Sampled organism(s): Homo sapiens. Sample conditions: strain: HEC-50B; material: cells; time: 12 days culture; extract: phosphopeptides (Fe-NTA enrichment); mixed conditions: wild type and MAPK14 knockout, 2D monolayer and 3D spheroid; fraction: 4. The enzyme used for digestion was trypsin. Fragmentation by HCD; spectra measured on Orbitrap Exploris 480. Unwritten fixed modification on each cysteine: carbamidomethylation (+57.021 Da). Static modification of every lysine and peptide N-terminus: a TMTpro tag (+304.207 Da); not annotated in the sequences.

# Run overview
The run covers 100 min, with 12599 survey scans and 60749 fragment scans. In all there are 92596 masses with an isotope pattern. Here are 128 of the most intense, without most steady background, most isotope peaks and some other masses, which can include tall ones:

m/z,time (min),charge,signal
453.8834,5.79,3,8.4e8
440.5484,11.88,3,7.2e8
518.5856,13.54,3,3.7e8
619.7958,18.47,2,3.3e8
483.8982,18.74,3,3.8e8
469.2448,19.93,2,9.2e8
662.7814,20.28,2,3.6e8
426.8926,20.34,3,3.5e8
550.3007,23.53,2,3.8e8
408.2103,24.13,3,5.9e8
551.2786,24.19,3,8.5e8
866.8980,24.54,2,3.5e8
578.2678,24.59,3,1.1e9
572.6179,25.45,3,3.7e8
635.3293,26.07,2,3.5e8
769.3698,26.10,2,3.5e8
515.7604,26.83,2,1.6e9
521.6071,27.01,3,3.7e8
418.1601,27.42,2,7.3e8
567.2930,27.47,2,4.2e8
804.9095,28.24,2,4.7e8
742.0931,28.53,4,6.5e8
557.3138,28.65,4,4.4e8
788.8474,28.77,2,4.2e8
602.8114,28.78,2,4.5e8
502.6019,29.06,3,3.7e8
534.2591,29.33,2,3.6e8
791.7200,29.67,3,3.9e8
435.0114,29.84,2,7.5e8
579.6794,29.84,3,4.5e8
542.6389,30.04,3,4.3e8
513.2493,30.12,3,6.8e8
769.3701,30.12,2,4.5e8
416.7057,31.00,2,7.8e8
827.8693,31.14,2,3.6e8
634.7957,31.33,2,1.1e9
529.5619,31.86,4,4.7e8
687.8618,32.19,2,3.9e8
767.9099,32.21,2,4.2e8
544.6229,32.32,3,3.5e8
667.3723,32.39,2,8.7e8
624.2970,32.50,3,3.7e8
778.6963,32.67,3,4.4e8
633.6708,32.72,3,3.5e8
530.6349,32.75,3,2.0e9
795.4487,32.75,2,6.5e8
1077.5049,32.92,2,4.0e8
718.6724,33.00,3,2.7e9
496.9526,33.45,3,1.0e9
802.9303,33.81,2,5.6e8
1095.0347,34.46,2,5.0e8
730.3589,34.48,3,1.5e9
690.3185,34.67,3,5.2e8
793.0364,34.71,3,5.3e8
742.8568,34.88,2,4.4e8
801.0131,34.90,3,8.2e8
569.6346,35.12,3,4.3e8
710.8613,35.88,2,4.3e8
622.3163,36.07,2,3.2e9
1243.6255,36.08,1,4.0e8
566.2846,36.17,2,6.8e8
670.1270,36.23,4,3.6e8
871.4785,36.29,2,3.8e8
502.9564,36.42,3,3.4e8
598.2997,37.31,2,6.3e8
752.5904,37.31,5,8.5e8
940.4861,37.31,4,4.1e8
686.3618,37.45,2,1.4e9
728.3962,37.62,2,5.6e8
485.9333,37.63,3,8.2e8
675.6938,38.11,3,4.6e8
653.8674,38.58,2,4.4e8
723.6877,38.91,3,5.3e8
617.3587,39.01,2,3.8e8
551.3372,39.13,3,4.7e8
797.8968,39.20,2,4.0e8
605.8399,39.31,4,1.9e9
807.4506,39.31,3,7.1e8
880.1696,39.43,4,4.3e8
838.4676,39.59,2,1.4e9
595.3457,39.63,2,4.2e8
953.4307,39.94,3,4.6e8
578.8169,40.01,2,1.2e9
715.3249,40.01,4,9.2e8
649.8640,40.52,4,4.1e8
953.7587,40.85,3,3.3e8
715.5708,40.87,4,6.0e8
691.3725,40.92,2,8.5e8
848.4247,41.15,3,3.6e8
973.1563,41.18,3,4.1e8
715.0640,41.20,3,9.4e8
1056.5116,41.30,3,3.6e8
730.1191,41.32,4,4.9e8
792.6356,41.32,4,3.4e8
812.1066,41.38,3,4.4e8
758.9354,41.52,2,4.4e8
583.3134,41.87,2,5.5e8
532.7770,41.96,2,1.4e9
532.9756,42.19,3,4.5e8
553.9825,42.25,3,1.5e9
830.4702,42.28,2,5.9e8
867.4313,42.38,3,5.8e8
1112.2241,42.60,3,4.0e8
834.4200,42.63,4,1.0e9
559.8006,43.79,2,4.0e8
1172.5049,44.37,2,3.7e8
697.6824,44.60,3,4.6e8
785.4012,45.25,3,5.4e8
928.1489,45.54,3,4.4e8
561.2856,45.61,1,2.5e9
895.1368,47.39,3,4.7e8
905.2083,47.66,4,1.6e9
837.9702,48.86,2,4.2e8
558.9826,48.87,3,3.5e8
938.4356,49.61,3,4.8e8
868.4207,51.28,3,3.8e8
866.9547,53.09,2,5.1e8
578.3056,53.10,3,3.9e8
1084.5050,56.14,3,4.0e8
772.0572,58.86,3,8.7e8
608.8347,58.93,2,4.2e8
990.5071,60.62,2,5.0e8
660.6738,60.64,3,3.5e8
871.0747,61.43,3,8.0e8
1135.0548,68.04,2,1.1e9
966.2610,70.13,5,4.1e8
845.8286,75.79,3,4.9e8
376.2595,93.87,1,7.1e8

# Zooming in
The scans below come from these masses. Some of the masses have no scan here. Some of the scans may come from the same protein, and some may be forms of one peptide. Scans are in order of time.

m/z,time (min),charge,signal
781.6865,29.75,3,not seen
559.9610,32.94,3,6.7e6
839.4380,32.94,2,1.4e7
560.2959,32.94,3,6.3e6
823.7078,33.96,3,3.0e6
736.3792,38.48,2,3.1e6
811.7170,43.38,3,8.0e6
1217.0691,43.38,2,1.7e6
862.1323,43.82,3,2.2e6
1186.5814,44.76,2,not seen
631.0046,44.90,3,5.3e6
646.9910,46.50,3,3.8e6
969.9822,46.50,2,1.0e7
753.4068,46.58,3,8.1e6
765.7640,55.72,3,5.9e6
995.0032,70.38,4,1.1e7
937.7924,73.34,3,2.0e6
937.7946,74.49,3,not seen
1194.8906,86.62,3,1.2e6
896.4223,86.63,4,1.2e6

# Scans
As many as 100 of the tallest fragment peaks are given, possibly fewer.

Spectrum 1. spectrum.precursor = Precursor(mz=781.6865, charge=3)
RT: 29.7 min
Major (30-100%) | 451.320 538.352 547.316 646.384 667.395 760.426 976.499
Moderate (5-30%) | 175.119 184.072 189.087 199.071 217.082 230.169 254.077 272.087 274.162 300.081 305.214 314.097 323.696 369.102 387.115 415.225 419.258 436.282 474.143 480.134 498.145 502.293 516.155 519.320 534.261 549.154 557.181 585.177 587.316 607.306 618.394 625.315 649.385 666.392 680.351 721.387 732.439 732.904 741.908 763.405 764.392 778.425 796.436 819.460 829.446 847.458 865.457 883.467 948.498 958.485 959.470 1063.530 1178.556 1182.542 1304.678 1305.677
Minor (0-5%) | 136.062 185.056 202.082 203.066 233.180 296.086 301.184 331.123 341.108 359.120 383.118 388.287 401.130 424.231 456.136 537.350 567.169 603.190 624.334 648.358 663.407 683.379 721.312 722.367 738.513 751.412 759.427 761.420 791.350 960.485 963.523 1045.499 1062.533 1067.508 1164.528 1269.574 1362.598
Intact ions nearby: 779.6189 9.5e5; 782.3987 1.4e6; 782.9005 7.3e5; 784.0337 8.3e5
Suggested sequence: NQVNSESDS(ph)DSEESK - very likely, 95%
Source protein: Transcriptional regulator ATRX (ATRX, P46100)
Labelled peaks: 184.072 (internal NS-H2O); 185.056 (internal SD-H2O); 189.087 (internal SE-CO); 199.071 (internal SE-H2O); 202.082 (internal NS); 203.066 (internal SD); 217.082 (internal SE); 305.214 (tag ion); 331.123 (internal NSE); 419.258 (b1); 451.320 (y1); 519.320 (a2); 534.261 (y7-H3PO4 2+); 538.352 (y2); 547.316 (b2); 618.394 (a3); 646.384 (b3); 649.385 (y3-H2O); 667.395 (y3); 760.426 (b4); 778.425 (y4-H2O); 796.436 (y4); 819.460 (a5); 829.446 (b5-H2O); 847.458 (b5); 865.457 (y5-H2O); 883.467 (y5); 958.485 (b6-H2O); 959.470 (b6-NH3); 976.499 (b6); 1063.530 (b7); 1067.508 (y7-H3PO4); 1178.556 (b8); 1182.542 (y8-H3PO4); 1269.574 (y9-H3PO4); 1362.598 (b10-H3PO4)

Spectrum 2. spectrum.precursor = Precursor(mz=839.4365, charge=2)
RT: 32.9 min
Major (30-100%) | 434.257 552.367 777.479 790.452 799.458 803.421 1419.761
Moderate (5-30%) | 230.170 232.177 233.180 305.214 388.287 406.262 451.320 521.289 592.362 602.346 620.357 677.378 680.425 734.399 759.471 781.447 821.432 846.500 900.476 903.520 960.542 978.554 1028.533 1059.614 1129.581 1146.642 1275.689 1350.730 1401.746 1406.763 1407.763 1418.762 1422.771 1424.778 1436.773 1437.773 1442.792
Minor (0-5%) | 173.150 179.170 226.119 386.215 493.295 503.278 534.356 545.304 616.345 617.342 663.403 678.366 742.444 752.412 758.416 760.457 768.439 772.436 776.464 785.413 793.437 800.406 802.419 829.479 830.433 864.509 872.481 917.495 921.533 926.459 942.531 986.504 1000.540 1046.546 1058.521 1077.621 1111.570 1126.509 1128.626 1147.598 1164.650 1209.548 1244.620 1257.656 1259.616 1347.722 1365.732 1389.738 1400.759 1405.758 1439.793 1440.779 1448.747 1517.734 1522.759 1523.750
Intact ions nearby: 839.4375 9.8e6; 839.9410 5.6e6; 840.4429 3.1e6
Suggested sequence: ESVGGS(ph)PQTK - near certain, 99%
Source protein: Dematin (DMTN, Q08495)
Labelled peaks: 226.119 (internal PQ); 305.214 (tag ion); 406.262 (a1); 434.257 (b1); 451.320 (y1); 493.295 (a2); 503.278 (b2-H2O); 521.289 (b2); 534.356 (y2-H2O); 552.367 (y2); 592.362 (a3); 602.346 (b3-H2O); 620.357 (b3); 663.403 (y3-NH3); 677.378 (b4); 680.425 (y3); 734.399 (b5); 759.471 (y4-H2O); 760.457 (y4-NH3); 777.479 (y4); 790.452 (prec-H3PO4 2+); 803.421 (b6-H3PO4); 830.433 (prec-H2O 2+); 846.500 (y5-H3PO4); 900.476 (b7-H3PO4); 903.520 (y6-H3PO4); 926.459 (y5-H2O); 960.542 (y7-H3PO4); 1028.533 (b8-H3PO4); 1058.521 (y7); 1059.614 (y8-H3PO4); 1126.509 (b8); 1129.581 (b9-H3PO4); 1146.642 (y9-H3PO4); 1209.548 (b9-H2O); 1244.620 (y9)

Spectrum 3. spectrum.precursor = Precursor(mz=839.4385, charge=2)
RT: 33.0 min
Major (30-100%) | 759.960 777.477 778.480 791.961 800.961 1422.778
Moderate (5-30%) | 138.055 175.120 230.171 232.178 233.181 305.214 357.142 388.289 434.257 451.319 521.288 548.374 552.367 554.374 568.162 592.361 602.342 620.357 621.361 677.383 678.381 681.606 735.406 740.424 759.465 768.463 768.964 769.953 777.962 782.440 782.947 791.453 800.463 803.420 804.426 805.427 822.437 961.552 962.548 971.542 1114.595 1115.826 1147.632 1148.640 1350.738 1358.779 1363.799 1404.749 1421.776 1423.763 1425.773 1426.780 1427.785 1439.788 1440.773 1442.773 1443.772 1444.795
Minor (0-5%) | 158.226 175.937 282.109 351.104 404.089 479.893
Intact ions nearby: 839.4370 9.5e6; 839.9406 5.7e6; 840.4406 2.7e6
The same precursor as scan 2 and at about the same time. Shared peaks include that scan's b1, b2, b3, b4, y1, y2 and y4.
Suggested sequence: ESVGGS(ph)PQTK - near certain, 99%
Source protein: Dematin (DMTN, Q08495)
Labelled peaks: 305.214 (tag ion); 434.257 (b1); 451.319 (y1); 521.288 (b2); 552.367 (y2); 592.361 (a3); 602.342 (b3-H2O); 620.357 (b3); 677.383 (b4); 759.465 (y4-H2O); 777.477 (y4); 803.420 (b6-H3PO4)

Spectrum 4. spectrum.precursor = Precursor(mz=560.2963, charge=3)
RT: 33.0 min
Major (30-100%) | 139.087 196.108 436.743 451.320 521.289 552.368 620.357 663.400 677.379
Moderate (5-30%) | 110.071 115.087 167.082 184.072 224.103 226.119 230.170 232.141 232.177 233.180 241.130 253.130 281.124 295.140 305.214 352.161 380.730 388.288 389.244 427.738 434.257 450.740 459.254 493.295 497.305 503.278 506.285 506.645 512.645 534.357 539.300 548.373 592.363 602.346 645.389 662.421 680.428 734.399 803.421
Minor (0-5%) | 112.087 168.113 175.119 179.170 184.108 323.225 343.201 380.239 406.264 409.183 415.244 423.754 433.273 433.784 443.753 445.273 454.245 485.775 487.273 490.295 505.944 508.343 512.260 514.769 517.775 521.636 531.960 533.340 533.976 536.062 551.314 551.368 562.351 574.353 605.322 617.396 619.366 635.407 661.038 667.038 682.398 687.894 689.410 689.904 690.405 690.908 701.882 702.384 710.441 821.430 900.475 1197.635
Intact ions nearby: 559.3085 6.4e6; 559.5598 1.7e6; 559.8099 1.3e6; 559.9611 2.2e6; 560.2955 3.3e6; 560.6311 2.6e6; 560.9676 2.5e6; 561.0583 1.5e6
Suggested sequence: ESVGGS(ph)PQTK as its M+1 isotope - near certain, 99%
Source protein: Dematin (DMTN, Q08495)
Labelled peaks: 226.119 (internal PQ); 305.214 (tag ion); 380.239 (y4-H2O 2+); 380.730 (y4-NH3 2+); 389.244 (y4 2+); 406.264 (a1); 423.754 (y5-H3PO4 2+); 434.257 (b1); 451.320 (y1); 493.295 (a2); 503.278 (b2-H2O); 521.289 (b2); 534.357 (y2-H2O); 552.368 (y2); 592.363 (a3); 602.346 (b3-H2O); 620.357 (b3); 662.421 (y3-H2O); 663.400 (y3-NH3); 677.379 (b4); 680.428 (y3); 734.399 (b5); 803.421 (b6-H3PO4); 900.475 (b7-H3PO4)

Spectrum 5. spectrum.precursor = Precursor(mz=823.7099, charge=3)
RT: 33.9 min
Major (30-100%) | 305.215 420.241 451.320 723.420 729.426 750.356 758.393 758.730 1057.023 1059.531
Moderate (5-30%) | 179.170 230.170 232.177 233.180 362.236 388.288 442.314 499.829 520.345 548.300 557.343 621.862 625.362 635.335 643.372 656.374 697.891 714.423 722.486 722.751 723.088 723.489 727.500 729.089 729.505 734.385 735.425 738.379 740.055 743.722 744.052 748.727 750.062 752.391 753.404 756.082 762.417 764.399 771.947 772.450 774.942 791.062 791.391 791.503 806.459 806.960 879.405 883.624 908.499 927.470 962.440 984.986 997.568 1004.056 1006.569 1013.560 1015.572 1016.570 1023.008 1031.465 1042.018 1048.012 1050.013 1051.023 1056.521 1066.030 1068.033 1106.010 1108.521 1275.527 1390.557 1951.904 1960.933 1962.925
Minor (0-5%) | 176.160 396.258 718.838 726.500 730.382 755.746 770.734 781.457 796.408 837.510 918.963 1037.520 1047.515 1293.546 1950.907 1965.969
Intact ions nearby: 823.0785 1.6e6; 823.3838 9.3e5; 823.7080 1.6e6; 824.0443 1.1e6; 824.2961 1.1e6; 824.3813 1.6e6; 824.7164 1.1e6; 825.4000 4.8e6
Suggested sequence: DQSDET(ph)S(ph)EDDKK - near certain, 99%
Source protein: Transcriptional regulator ATRX (ATRX, P46100)
Labelled peaks: 305.215 (tag ion); 420.241 (b1); 442.314 (y2 2+); 451.320 (y1); 499.829 (y3 2+); 548.300 (b2); 557.343 (y4 2+); 621.862 (y5 2+); 635.335 (b3); 656.374 (y6-H3PO4 2+); 750.356 (b4); 791.062 (prec-H3PO4 3+); 791.391 (prec-H3PO4 3+ isotope); 879.405 (b5); 883.624 (y2); 962.440 (b6-H3PO4); 1951.904 (y11-H3PO4)

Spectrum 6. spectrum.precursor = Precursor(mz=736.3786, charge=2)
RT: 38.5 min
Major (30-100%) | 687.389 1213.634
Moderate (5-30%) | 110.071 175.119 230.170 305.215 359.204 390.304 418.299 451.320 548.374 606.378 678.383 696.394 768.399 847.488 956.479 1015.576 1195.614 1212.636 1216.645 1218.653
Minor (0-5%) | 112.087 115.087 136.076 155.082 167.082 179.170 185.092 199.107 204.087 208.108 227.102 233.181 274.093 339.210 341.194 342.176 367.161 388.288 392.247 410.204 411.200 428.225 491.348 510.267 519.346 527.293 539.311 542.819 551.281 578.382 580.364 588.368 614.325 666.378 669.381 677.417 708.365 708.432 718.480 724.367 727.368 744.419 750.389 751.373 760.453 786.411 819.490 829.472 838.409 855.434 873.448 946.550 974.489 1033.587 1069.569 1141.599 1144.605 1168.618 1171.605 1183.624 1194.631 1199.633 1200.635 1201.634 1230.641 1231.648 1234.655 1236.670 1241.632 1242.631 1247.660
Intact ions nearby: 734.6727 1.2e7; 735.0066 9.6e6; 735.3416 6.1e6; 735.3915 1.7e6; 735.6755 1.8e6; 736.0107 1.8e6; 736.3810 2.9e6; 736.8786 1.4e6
Suggested sequence: LTSPGSVS(ph)PSR - near certain, 99%
Source protein: Dematin (DMTN, Q08495)
Labelled peaks: 112.087 (imm. R-NH3); 155.082 (internal PG); 167.082 (internal SP-H2O); 175.119 (y1); 185.092 (internal SP); 305.215 (tag ion); 341.194 (y3-H2O); 342.176 (y3-NH3); 359.204 (y3); 390.304 (a1); 418.299 (b1); 428.225 (y4-H3PO4); 491.348 (a2); 519.346 (b2); 527.293 (y5-H3PO4); 578.382 (a3); 588.368 (b3-H2O); 606.378 (b3); 614.325 (y6-H3PO4); 687.389 (prec-H3PO4 2+); 727.368 (prec-H2O 2+); 760.453 (b5); 768.399 (y8-H3PO4); 819.490 (a6); 829.472 (b6-H2O); 847.488 (b6); 855.434 (y9-H3PO4); 946.550 (b7); 956.479 (y10-H3PO4); 1015.576 (b8-H3PO4)

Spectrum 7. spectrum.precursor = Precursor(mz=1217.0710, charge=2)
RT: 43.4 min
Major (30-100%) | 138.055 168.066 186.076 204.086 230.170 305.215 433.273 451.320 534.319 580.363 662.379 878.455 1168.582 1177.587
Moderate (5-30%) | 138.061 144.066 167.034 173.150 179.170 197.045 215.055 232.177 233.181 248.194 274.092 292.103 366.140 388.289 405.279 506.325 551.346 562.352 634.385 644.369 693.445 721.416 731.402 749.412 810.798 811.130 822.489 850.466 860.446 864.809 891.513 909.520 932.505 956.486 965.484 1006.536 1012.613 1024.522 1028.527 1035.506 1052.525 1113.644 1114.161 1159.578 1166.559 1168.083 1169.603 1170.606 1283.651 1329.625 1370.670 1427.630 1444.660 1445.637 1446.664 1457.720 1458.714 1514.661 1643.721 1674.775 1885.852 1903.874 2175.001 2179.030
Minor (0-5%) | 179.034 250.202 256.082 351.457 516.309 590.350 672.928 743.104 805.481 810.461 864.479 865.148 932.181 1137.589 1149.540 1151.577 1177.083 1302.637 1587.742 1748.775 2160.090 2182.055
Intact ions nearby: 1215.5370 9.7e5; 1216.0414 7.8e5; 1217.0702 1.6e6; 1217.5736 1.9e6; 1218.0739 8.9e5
Suggested sequence: QTQSESSNYDS(ph)ELEK - near certain, 99%
Source protein: Transcriptional regulator ATRX (ATRX, P46100)
Labelled peaks: 305.215 (tag ion); 405.279 (a1); 433.273 (b1); 451.320 (y1); 506.325 (a2); 516.309 (b2-H2O); 534.319 (b2); 562.352 (y2-H2O); 580.363 (y2); 634.385 (a3); 644.369 (b3-H2O); 662.379 (b3); 693.445 (y3); 721.416 (a4); 731.402 (b4-H2O); 749.412 (b4); 822.489 (y4); 860.446 (b5-H2O); 878.455 (b5); 891.513 (y5-H3PO4); 965.484 (b6); 1006.536 (y6-H3PO4); 1024.522 (a7); 1052.525 (b7); 1149.540 (b8-NH3); 1166.559 (b8); 1168.083 (prec-H3PO4 2+); 1169.603 (y7-H3PO4); 1170.606 (y7-H3PO4 isotope); 1283.651 (y8-H3PO4); 1329.625 (b9); 1370.670 (y9-H3PO4); 1427.630 (b10-NH3); 1444.660 (b10); 1457.720 (y10-H3PO4); 1458.714 (y10-H3PO4 isotope)

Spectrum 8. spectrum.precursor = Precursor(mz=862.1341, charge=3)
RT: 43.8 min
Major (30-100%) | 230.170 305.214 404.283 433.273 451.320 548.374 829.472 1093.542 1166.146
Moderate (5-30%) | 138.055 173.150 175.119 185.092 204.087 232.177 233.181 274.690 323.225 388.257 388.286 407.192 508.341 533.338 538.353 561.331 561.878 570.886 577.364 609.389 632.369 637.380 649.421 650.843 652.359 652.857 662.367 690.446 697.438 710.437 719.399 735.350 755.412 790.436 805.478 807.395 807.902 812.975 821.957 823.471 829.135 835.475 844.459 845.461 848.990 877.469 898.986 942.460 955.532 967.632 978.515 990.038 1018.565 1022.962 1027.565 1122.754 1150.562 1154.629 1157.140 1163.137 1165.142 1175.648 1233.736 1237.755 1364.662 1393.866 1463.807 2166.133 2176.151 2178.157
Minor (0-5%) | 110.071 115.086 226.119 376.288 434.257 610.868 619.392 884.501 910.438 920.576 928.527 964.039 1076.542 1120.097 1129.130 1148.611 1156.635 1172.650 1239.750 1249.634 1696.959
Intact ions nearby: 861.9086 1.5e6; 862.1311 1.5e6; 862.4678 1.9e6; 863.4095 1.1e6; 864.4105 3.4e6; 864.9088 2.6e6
Suggested sequence: QQASASTDGVDKLS(ph)GK - near certain, 99%
Source protein: Transcriptional regulator ATRX (ATRX, P46100)
Labelled peaks: 305.214 (tag ion); 433.273 (b1); 451.320 (y1); 508.341 (y2); 533.338 (a2); 561.331 (b2); 561.878 (y5-H3PO4 2+); 577.364 (y3-H3PO4); 610.868 (y5 2+); 619.392 (y6-H3PO4 2+); 632.369 (b3); 690.446 (y4-H3PO4); 697.438 (y8-H3PO4 2+); 719.399 (b4); 790.436 (b5); 805.478 (y10-H3PO4 2+); 829.472 (prec-H3PO4 3+); 845.461 (y10-H2O 2+); 848.990 (y11-H3PO4 2+); 877.469 (b6); 884.501 (y12-H3PO4 2+); 898.986 (b12 2+); 955.532 (b13 2+); 978.515 (b7); 990.038 (b14-H3PO4 2+); 1027.565 (y15-H3PO4 2+); 1093.542 (b8); 1122.754 (y5-H3PO4); 1150.562 (b9); 1249.634 (b10); 1364.662 (b11); 1393.866 (y8-H3PO4); 1696.959 (y11-H3PO4)

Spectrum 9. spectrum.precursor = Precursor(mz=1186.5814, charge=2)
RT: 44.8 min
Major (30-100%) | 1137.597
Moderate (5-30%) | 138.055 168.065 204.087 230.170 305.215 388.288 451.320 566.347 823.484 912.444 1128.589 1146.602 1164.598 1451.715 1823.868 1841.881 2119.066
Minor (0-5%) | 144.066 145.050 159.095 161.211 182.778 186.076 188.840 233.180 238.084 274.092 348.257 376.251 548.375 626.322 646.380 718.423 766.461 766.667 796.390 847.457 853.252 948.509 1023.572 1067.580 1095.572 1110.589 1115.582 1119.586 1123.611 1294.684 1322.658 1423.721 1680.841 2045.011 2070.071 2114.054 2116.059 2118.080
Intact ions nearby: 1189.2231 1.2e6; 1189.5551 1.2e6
Suggested sequence: QERETFS(ph)SAEGTVDK - very likely, 95%
Source protein: Transcriptional regulator ATRX (ATRX, P46100)
Labelled peaks: 305.215 (tag ion); 451.320 (y1); 566.347 (y2); 626.322 (b8-H3PO4 2+); 718.423 (b3); 766.461 (y4); 823.484 (y5); 847.457 (b4); 912.444 (b14-H3PO4 2+); 948.509 (b5); 1023.572 (y7); 1067.580 (a6); 1095.572 (b6); 1110.589 (y8); 1137.597 (prec-H3PO4 2+); 1164.598 (b7-H3PO4); 1322.658 (b9-H3PO4); 1451.715 (b10-H3PO4); 1823.868 (b14-H3PO4)

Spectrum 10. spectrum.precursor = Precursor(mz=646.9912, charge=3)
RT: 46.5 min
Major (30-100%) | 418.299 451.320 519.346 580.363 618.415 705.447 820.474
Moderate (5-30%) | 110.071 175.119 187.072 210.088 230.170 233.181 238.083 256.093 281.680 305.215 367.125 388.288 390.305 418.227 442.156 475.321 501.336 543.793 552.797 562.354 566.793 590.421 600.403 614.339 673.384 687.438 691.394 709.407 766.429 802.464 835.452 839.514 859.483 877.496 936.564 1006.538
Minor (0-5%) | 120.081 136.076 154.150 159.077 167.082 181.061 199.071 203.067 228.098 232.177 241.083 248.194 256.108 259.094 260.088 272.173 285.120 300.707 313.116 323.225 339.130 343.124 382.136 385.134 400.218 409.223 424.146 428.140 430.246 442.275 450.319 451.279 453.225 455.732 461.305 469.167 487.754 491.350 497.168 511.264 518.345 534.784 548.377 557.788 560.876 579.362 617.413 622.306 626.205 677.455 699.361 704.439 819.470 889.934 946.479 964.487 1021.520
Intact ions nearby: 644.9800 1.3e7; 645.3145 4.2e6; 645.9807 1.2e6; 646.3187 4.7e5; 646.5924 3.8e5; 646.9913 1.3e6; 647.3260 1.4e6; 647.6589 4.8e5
Suggested sequence: LTVSDGES(ph)GEEK - near certain, 99%
Source protein: Transcriptional regulator ATRX (ATRX, P46100)
Labelled peaks: 159.077 (internal GE-CO); 187.072 (internal GE); 203.067 (internal SD); 241.083 (internal EE-H2O); 259.094 (internal EE); 260.088 (internal SDG); 281.680 (y2-H2O 2+); 305.215 (tag ion); 390.305 (a1); 418.227 (y5-H3PO4 2+); 418.299 (b1); 451.320 (y1); 491.350 (a2); 501.336 (b2-H2O); 511.264 (y7-H3PO4 2+); 519.346 (b2); 562.354 (y2-H2O); 580.363 (y2); 590.421 (a3); 600.403 (b3-H2O); 618.415 (b3); 677.455 (a4); 687.438 (b4-H2O); 691.394 (y3-H2O); 705.447 (b4); 709.407 (y3); 766.429 (y4); 802.464 (b5-H2O); 820.474 (b5); 835.452 (y5-H3PO4); 859.483 (b6-H2O); 877.496 (b6); 964.487 (y6-H3PO4); 1006.538 (b7); 1021.520 (y7-H3PO4)

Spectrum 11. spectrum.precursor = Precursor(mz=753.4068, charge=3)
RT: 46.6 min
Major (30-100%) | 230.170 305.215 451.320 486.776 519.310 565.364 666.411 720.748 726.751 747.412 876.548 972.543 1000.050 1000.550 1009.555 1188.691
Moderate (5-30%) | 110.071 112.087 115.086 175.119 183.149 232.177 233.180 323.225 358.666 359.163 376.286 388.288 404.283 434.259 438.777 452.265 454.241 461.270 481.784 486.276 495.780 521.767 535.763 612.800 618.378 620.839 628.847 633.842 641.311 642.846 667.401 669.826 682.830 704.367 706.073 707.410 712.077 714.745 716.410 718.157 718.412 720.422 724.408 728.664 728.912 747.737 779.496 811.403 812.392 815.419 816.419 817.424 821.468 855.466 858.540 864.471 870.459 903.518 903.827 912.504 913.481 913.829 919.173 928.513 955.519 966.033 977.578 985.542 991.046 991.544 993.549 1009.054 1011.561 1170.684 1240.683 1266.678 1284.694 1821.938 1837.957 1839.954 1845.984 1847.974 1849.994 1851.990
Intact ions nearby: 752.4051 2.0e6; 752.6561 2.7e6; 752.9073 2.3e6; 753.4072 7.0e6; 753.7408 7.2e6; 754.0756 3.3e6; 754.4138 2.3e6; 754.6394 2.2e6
Suggested sequence: VDVERS(ph)PGGTPLTNK - near certain, 99%
Source protein: Proline-rich protein 11 (PRR11, Q96HE9)
Labelled peaks: 112.087 (imm. R-NH3); 305.215 (tag ion); 376.286 (a1); 404.283 (b1); 438.777 (y5 2+); 451.320 (y1); 452.265 (b5 2+); 486.776 (b6-H3PO4 2+); 519.310 (b2); 535.763 (b6 2+); 565.364 (y2); 612.800 (b8 2+); 618.378 (b3); 641.311 (b9 2+); 642.846 (b10-H3PO4 2+); 666.411 (y3); 682.830 (b10-H2O 2+); 707.410 (y11-H3PO4 2+); 720.748 (prec-H3PO4 3+); 747.737 (prec-NH3 3+); 779.496 (y4); 821.468 (y13-H3PO4 2+); 855.466 (b14-H3PO4 2+); 858.540 (y5-H2O); 870.459 (y13 2+); 876.548 (y5); 903.518 (b5); 972.543 (b6-H3PO4); 1170.684 (y9-H2O); 1188.691 (y9); 1284.694 (b10-H3PO4)

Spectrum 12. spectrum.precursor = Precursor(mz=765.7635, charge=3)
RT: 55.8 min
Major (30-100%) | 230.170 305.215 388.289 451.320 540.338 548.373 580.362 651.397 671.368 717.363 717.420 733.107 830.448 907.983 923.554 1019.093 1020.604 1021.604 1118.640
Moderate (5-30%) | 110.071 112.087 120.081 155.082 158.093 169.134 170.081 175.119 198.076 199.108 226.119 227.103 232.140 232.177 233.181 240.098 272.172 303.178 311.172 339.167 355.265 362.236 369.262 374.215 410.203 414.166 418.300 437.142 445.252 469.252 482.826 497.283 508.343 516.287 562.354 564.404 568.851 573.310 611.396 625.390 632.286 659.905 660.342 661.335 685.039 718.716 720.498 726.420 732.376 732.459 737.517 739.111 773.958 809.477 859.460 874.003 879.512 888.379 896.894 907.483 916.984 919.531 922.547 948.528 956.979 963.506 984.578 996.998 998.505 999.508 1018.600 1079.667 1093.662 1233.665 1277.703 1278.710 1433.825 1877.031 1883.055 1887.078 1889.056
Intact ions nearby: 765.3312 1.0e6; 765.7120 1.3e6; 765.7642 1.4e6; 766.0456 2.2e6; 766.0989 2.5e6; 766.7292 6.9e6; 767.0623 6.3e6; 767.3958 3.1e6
Suggested sequence: KVQDGLS(ph)DIAEK - near certain, 99%
Source protein: Transcriptional regulator ATRX (ATRX, P46100)
Labelled peaks: 305.215 (tag ion); 369.262 (b1 2+); 451.320 (y1); 482.826 (b3 2+); 540.338 (b4 2+); 562.354 (y2-H2O); 568.851 (b5 2+); 580.362 (y2); 625.390 (b6 2+); 651.397 (y3); 659.905 (b7-H3PO4 2+); 717.420 (b8-H3PO4 2+); 733.107 (prec-H3PO4 3+); 737.517 (b1); 773.958 (b9-H3PO4 2+); 809.477 (b10-H3PO4 2+); 874.003 (b11-H3PO4 2+); 879.512 (y5); 948.528 (y6-H3PO4); 1079.667 (b4); 1118.640 (y8-H3PO4); 1233.665 (y9-H3PO4); 1433.825 (b8-H3PO4)

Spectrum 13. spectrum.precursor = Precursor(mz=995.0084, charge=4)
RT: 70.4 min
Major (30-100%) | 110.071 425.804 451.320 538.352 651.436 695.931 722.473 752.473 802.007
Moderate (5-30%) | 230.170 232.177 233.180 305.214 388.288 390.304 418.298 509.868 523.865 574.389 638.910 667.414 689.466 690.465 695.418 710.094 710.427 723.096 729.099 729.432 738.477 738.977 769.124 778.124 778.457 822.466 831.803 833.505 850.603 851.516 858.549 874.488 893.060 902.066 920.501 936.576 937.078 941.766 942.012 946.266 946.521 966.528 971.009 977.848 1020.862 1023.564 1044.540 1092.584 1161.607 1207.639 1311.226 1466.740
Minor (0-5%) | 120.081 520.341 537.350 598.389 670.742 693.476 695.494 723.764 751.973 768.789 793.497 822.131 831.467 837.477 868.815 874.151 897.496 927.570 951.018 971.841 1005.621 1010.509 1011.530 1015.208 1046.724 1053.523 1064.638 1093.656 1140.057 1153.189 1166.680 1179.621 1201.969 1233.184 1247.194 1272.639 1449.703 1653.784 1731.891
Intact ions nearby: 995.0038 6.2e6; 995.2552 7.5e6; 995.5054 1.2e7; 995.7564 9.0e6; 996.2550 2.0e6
Suggested sequence: IKPVTENLVLSS(ph)HTGFCQSS(ph)GDEALSK - long shot, 30%; or IKPVTENLVLS(ph)SHTGFCQSS(ph)GDEALSK - long shot, 25%; or IKPVTENLVLSSHTGFCQS(ph)S(ph)GDEALSK - long shot, 20%; or IKPVTENLVLSS(ph)HTGFCQS(ph)SGDEALSK - long shot, 5%
The doubt is over which residue is modified.
Source protein: Transcriptional regulator ATRX (ATRX, P46100), if the peptide is right
Labelled peaks, assuming the first: 110.071 (imm. H); 120.081 (imm. F); 305.214 (tag ion); 390.304 (a1); 418.298 (b1); 425.804 (b2 2+); 451.320 (y1); 520.341 (y2-H2O); 523.865 (b4 2+); 538.352 (y2); 574.389 (b5 2+); 638.910 (b6 2+); 651.436 (y3); 695.931 (b7 2+); 722.473 (y4); 752.473 (b8 2+); 793.497 (b9-NH3 2+); 802.007 (b9 2+); 833.505 (y5-H2O); 850.603 (b2); 851.516 (y5); 858.549 (b10 2+); 893.060 (b11-H2O 2+); 902.066 (b11 2+); 936.576 (b12-H3PO4 2+); 937.078 (b12-H3PO4 2+ isotope); 1023.564 (y7); 1046.724 (b4); 1092.584 (y8-H3PO4); 1179.621 (y9-H3PO4)

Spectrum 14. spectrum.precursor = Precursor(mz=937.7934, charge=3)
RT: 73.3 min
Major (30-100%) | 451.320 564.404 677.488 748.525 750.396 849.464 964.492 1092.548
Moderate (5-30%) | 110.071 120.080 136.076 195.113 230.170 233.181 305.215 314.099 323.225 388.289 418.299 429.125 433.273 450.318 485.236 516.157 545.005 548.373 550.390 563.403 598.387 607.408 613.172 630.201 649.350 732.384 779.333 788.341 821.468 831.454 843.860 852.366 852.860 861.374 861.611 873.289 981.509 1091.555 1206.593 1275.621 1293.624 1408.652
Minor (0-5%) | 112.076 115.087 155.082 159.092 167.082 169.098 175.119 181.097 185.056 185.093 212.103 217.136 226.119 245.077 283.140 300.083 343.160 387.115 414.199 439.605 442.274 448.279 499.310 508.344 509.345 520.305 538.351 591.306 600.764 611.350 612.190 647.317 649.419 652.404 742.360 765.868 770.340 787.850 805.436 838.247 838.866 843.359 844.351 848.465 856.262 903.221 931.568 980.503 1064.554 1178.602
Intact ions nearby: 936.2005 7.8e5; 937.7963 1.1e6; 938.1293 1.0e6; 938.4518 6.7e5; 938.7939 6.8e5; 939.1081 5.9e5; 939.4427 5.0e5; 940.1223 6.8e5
Suggested sequence: QSETVDQNSDS(ph)DEMLAILK - near certain, 99%
Source protein: Transcriptional regulator ATRX (ATRX, P46100)
Labelled peaks: 245.077 (internal DE); 305.215 (tag ion); 343.160 (internal VDQ); 433.273 (b1); 451.320 (y1); 520.305 (b2); 564.404 (y2); 649.350 (b3); 677.488 (y3); 732.384 (b4-H2O); 748.525 (y4); 750.396 (b4); 821.468 (a5); 831.454 (b5-H2O); 849.464 (b5); 861.611 (y5); 964.492 (b6); 1064.554 (a7); 1092.548 (b7); 1178.602 (a8); 1206.593 (b8); 1275.621 (b9-H2O); 1293.624 (b9); 1408.652 (b10)

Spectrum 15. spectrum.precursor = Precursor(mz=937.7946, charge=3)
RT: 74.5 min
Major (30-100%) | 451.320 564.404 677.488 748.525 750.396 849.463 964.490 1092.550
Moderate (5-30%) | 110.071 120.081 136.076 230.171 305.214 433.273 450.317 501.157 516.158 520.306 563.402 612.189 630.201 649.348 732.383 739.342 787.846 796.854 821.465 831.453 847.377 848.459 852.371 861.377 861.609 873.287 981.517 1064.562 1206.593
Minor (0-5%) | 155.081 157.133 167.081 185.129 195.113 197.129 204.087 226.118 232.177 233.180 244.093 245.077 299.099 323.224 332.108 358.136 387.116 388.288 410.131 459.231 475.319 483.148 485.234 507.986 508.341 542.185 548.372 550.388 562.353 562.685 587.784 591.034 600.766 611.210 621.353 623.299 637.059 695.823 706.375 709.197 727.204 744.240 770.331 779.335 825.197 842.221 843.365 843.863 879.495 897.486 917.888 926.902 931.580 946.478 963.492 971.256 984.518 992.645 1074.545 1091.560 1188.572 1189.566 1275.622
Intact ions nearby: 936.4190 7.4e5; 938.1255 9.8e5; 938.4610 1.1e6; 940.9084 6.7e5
Same precursor as scan 14. A modification may sit on another residue here, which would move the fragments between the two sites. The peaks in common include scan 14's b6, b7, b8, y1, y2, y3, y4 and y5.
Suggested sequence: QSETVDQNS(ph)DSDEMLAILK - very likely, 85%; or QSETVDQNSDS(ph)DEMLAILK - long shot, 15%
The doubt is over which residue is modified.
Source protein: Transcriptional regulator ATRX (ATRX, P46100)
Labelled peaks, assuming the first: 157.133 (internal LA-CO); 185.129 (internal LA); 244.093 (internal DQ); 245.077 (internal DE); 305.214 (tag ion); 332.108 (internal SDE); 358.136 (internal DQN); 433.273 (b1); 451.320 (y1); 520.306 (b2); 564.404 (y2); 621.353 (a3); 649.348 (b3); 677.488 (y3); 732.383 (b4-H2O); 748.525 (y4); 750.396 (b4); 821.465 (a5); 831.453 (b5-H2O); 849.463 (b5); 861.609 (y5); 946.478 (b6-H2O); 964.490 (b6); 992.645 (y6); 1074.545 (b7-H2O); 1092.550 (b7); 1188.572 (b8-H2O); 1189.566 (b8-NH3); 1206.593 (b8); 1275.622 (b9-H3PO4)

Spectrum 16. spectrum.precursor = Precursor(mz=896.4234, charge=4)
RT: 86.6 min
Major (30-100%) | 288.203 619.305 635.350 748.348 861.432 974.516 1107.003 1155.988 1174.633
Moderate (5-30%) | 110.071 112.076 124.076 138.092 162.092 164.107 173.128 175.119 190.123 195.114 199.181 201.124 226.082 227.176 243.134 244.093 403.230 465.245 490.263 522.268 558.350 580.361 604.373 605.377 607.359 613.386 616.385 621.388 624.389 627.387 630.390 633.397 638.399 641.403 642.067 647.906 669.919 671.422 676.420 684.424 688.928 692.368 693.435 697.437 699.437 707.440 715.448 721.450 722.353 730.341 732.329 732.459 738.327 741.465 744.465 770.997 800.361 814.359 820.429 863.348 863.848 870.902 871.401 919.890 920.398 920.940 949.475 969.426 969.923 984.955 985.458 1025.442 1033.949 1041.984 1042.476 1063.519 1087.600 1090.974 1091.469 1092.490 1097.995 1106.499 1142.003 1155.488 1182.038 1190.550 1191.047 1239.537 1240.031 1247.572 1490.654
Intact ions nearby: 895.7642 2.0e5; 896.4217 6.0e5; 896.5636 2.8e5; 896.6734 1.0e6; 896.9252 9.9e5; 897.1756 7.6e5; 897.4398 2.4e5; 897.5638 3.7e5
Suggested sequence: CGLGQENS(ph)DNEHLVENEVSLLLEESDLR - near certain, 99%
Source protein: Transcriptional regulator ATRX (ATRX, P46100)
Labelled peaks: 110.071 (imm. H); 173.128 (internal SL-CO); 175.119 (y1); 199.181 (internal LL-CO); 201.124 (internal SL); 226.082 (internal EN-H2O); 227.176 (internal LL); 243.134 (internal LE); 244.093 (internal EN); 288.203 (y2); 403.230 (y3); 465.245 (b1); 490.263 (y4); 522.268 (b2); 607.359 (a3); 619.305 (y5); 635.350 (b3); 692.368 (b4); 730.341 (y6-H2O); 748.348 (y6); 814.359 (b12-H3PO4 2+); 820.429 (b5); 861.432 (y7); 863.348 (b12 2+); 863.848 (b12 2+ isotope); 870.902 (b13-H3PO4 2+); 871.401 (b13-H3PO4 2+ isotope); 919.890 (b13 2+); 920.398 (b13 2+ isotope); 949.475 (b6); 969.426 (b14 2+); 969.923 (b14 2+ isotope); 974.516 (y8); 984.955 (b15-H3PO4 2+); 985.458 (b15-H3PO4 2+ isotope); 1033.949 (b15 2+); 1041.984 (b16-H3PO4 2+); 1063.519 (b7); 1087.600 (y9); 1090.974 (b16 2+); 1091.469 (b16 2+ isotope); 1106.499 (b17-H3PO4 2+); 1155.488 (b17 2+); 1155.988 (b17 2+ isotope); 1174.633 (y10); 1239.537 (b19-H2O 2+); 1240.031 (b19-NH3 2+); 1247.572 (b9-H3PO4); 1490.654 (b11-H3PO4)

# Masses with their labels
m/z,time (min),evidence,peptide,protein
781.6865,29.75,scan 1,NQVNSESDS(ph)DSEESK,ATRX
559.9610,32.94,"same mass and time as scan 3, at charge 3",ESVGGS(ph)PQTK,DMTN
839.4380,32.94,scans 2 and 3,ESVGGS(ph)PQTK,DMTN
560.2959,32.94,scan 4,ESVGGS(ph)PQTK as its M+1 isotope,DMTN
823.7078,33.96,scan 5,DQSDET(ph)S(ph)EDDKK,ATRX
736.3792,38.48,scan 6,LTSPGSVS(ph)PSR,DMTN
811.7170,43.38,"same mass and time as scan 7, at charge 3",QTQSESSNYDS(ph)ELEK,ATRX
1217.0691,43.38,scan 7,QTQSESSNYDS(ph)ELEK,ATRX
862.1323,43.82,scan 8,QQASASTDGVDKLS(ph)GK,ATRX
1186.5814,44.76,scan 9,QERETFS(ph)SAEGTVDK,ATRX
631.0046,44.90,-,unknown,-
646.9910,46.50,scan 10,LTVSDGES(ph)GEEK,ATRX
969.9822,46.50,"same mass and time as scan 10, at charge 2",LTVSDGES(ph)GEEK,ATRX
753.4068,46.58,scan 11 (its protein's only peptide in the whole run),VDVERS(ph)PGGTPLTNK,PRR11 (rests on one peptide)
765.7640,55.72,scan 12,KVQDGLS(ph)DIAEK,ATRX
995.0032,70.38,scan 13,IKPVTENLVLSS(ph)HTGFCQSS(ph)GDEALSK (only a guess),"ATRX, if the peptide is right"
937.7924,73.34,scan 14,QSETVDQNSDS(ph)DEMLAILK,ATRX
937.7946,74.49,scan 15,QSETVDQNS(ph)DSDEMLAILK (site uncertain),ATRX
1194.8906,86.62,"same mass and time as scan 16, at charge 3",CGLGQENS(ph)DNEHLVENEVSLLLEESDLR,ATRX
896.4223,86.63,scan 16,CGLGQENS(ph)DNEHLVENEVSLLLEESDLR,ATRX

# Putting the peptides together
- Scans 1, 5, 7, 8, 9, 10, 12, 14, 15 and 16: 9 peptides of Transcriptional regulator ATRX (ATRX, P46100). These scans cover residues 627-654, 721-739, 809-823, 883-897, 912-927, 956-967, 972-983, 1318-1332 and 1345-1356 of its 2492 residues. Scan 13 may belong here too.
- Scans 2, 3, 4 and 6: 2 peptides of Dematin (DMTN, Q08495). These scans cover residues 9-19 and 151-160 of its 405 residues.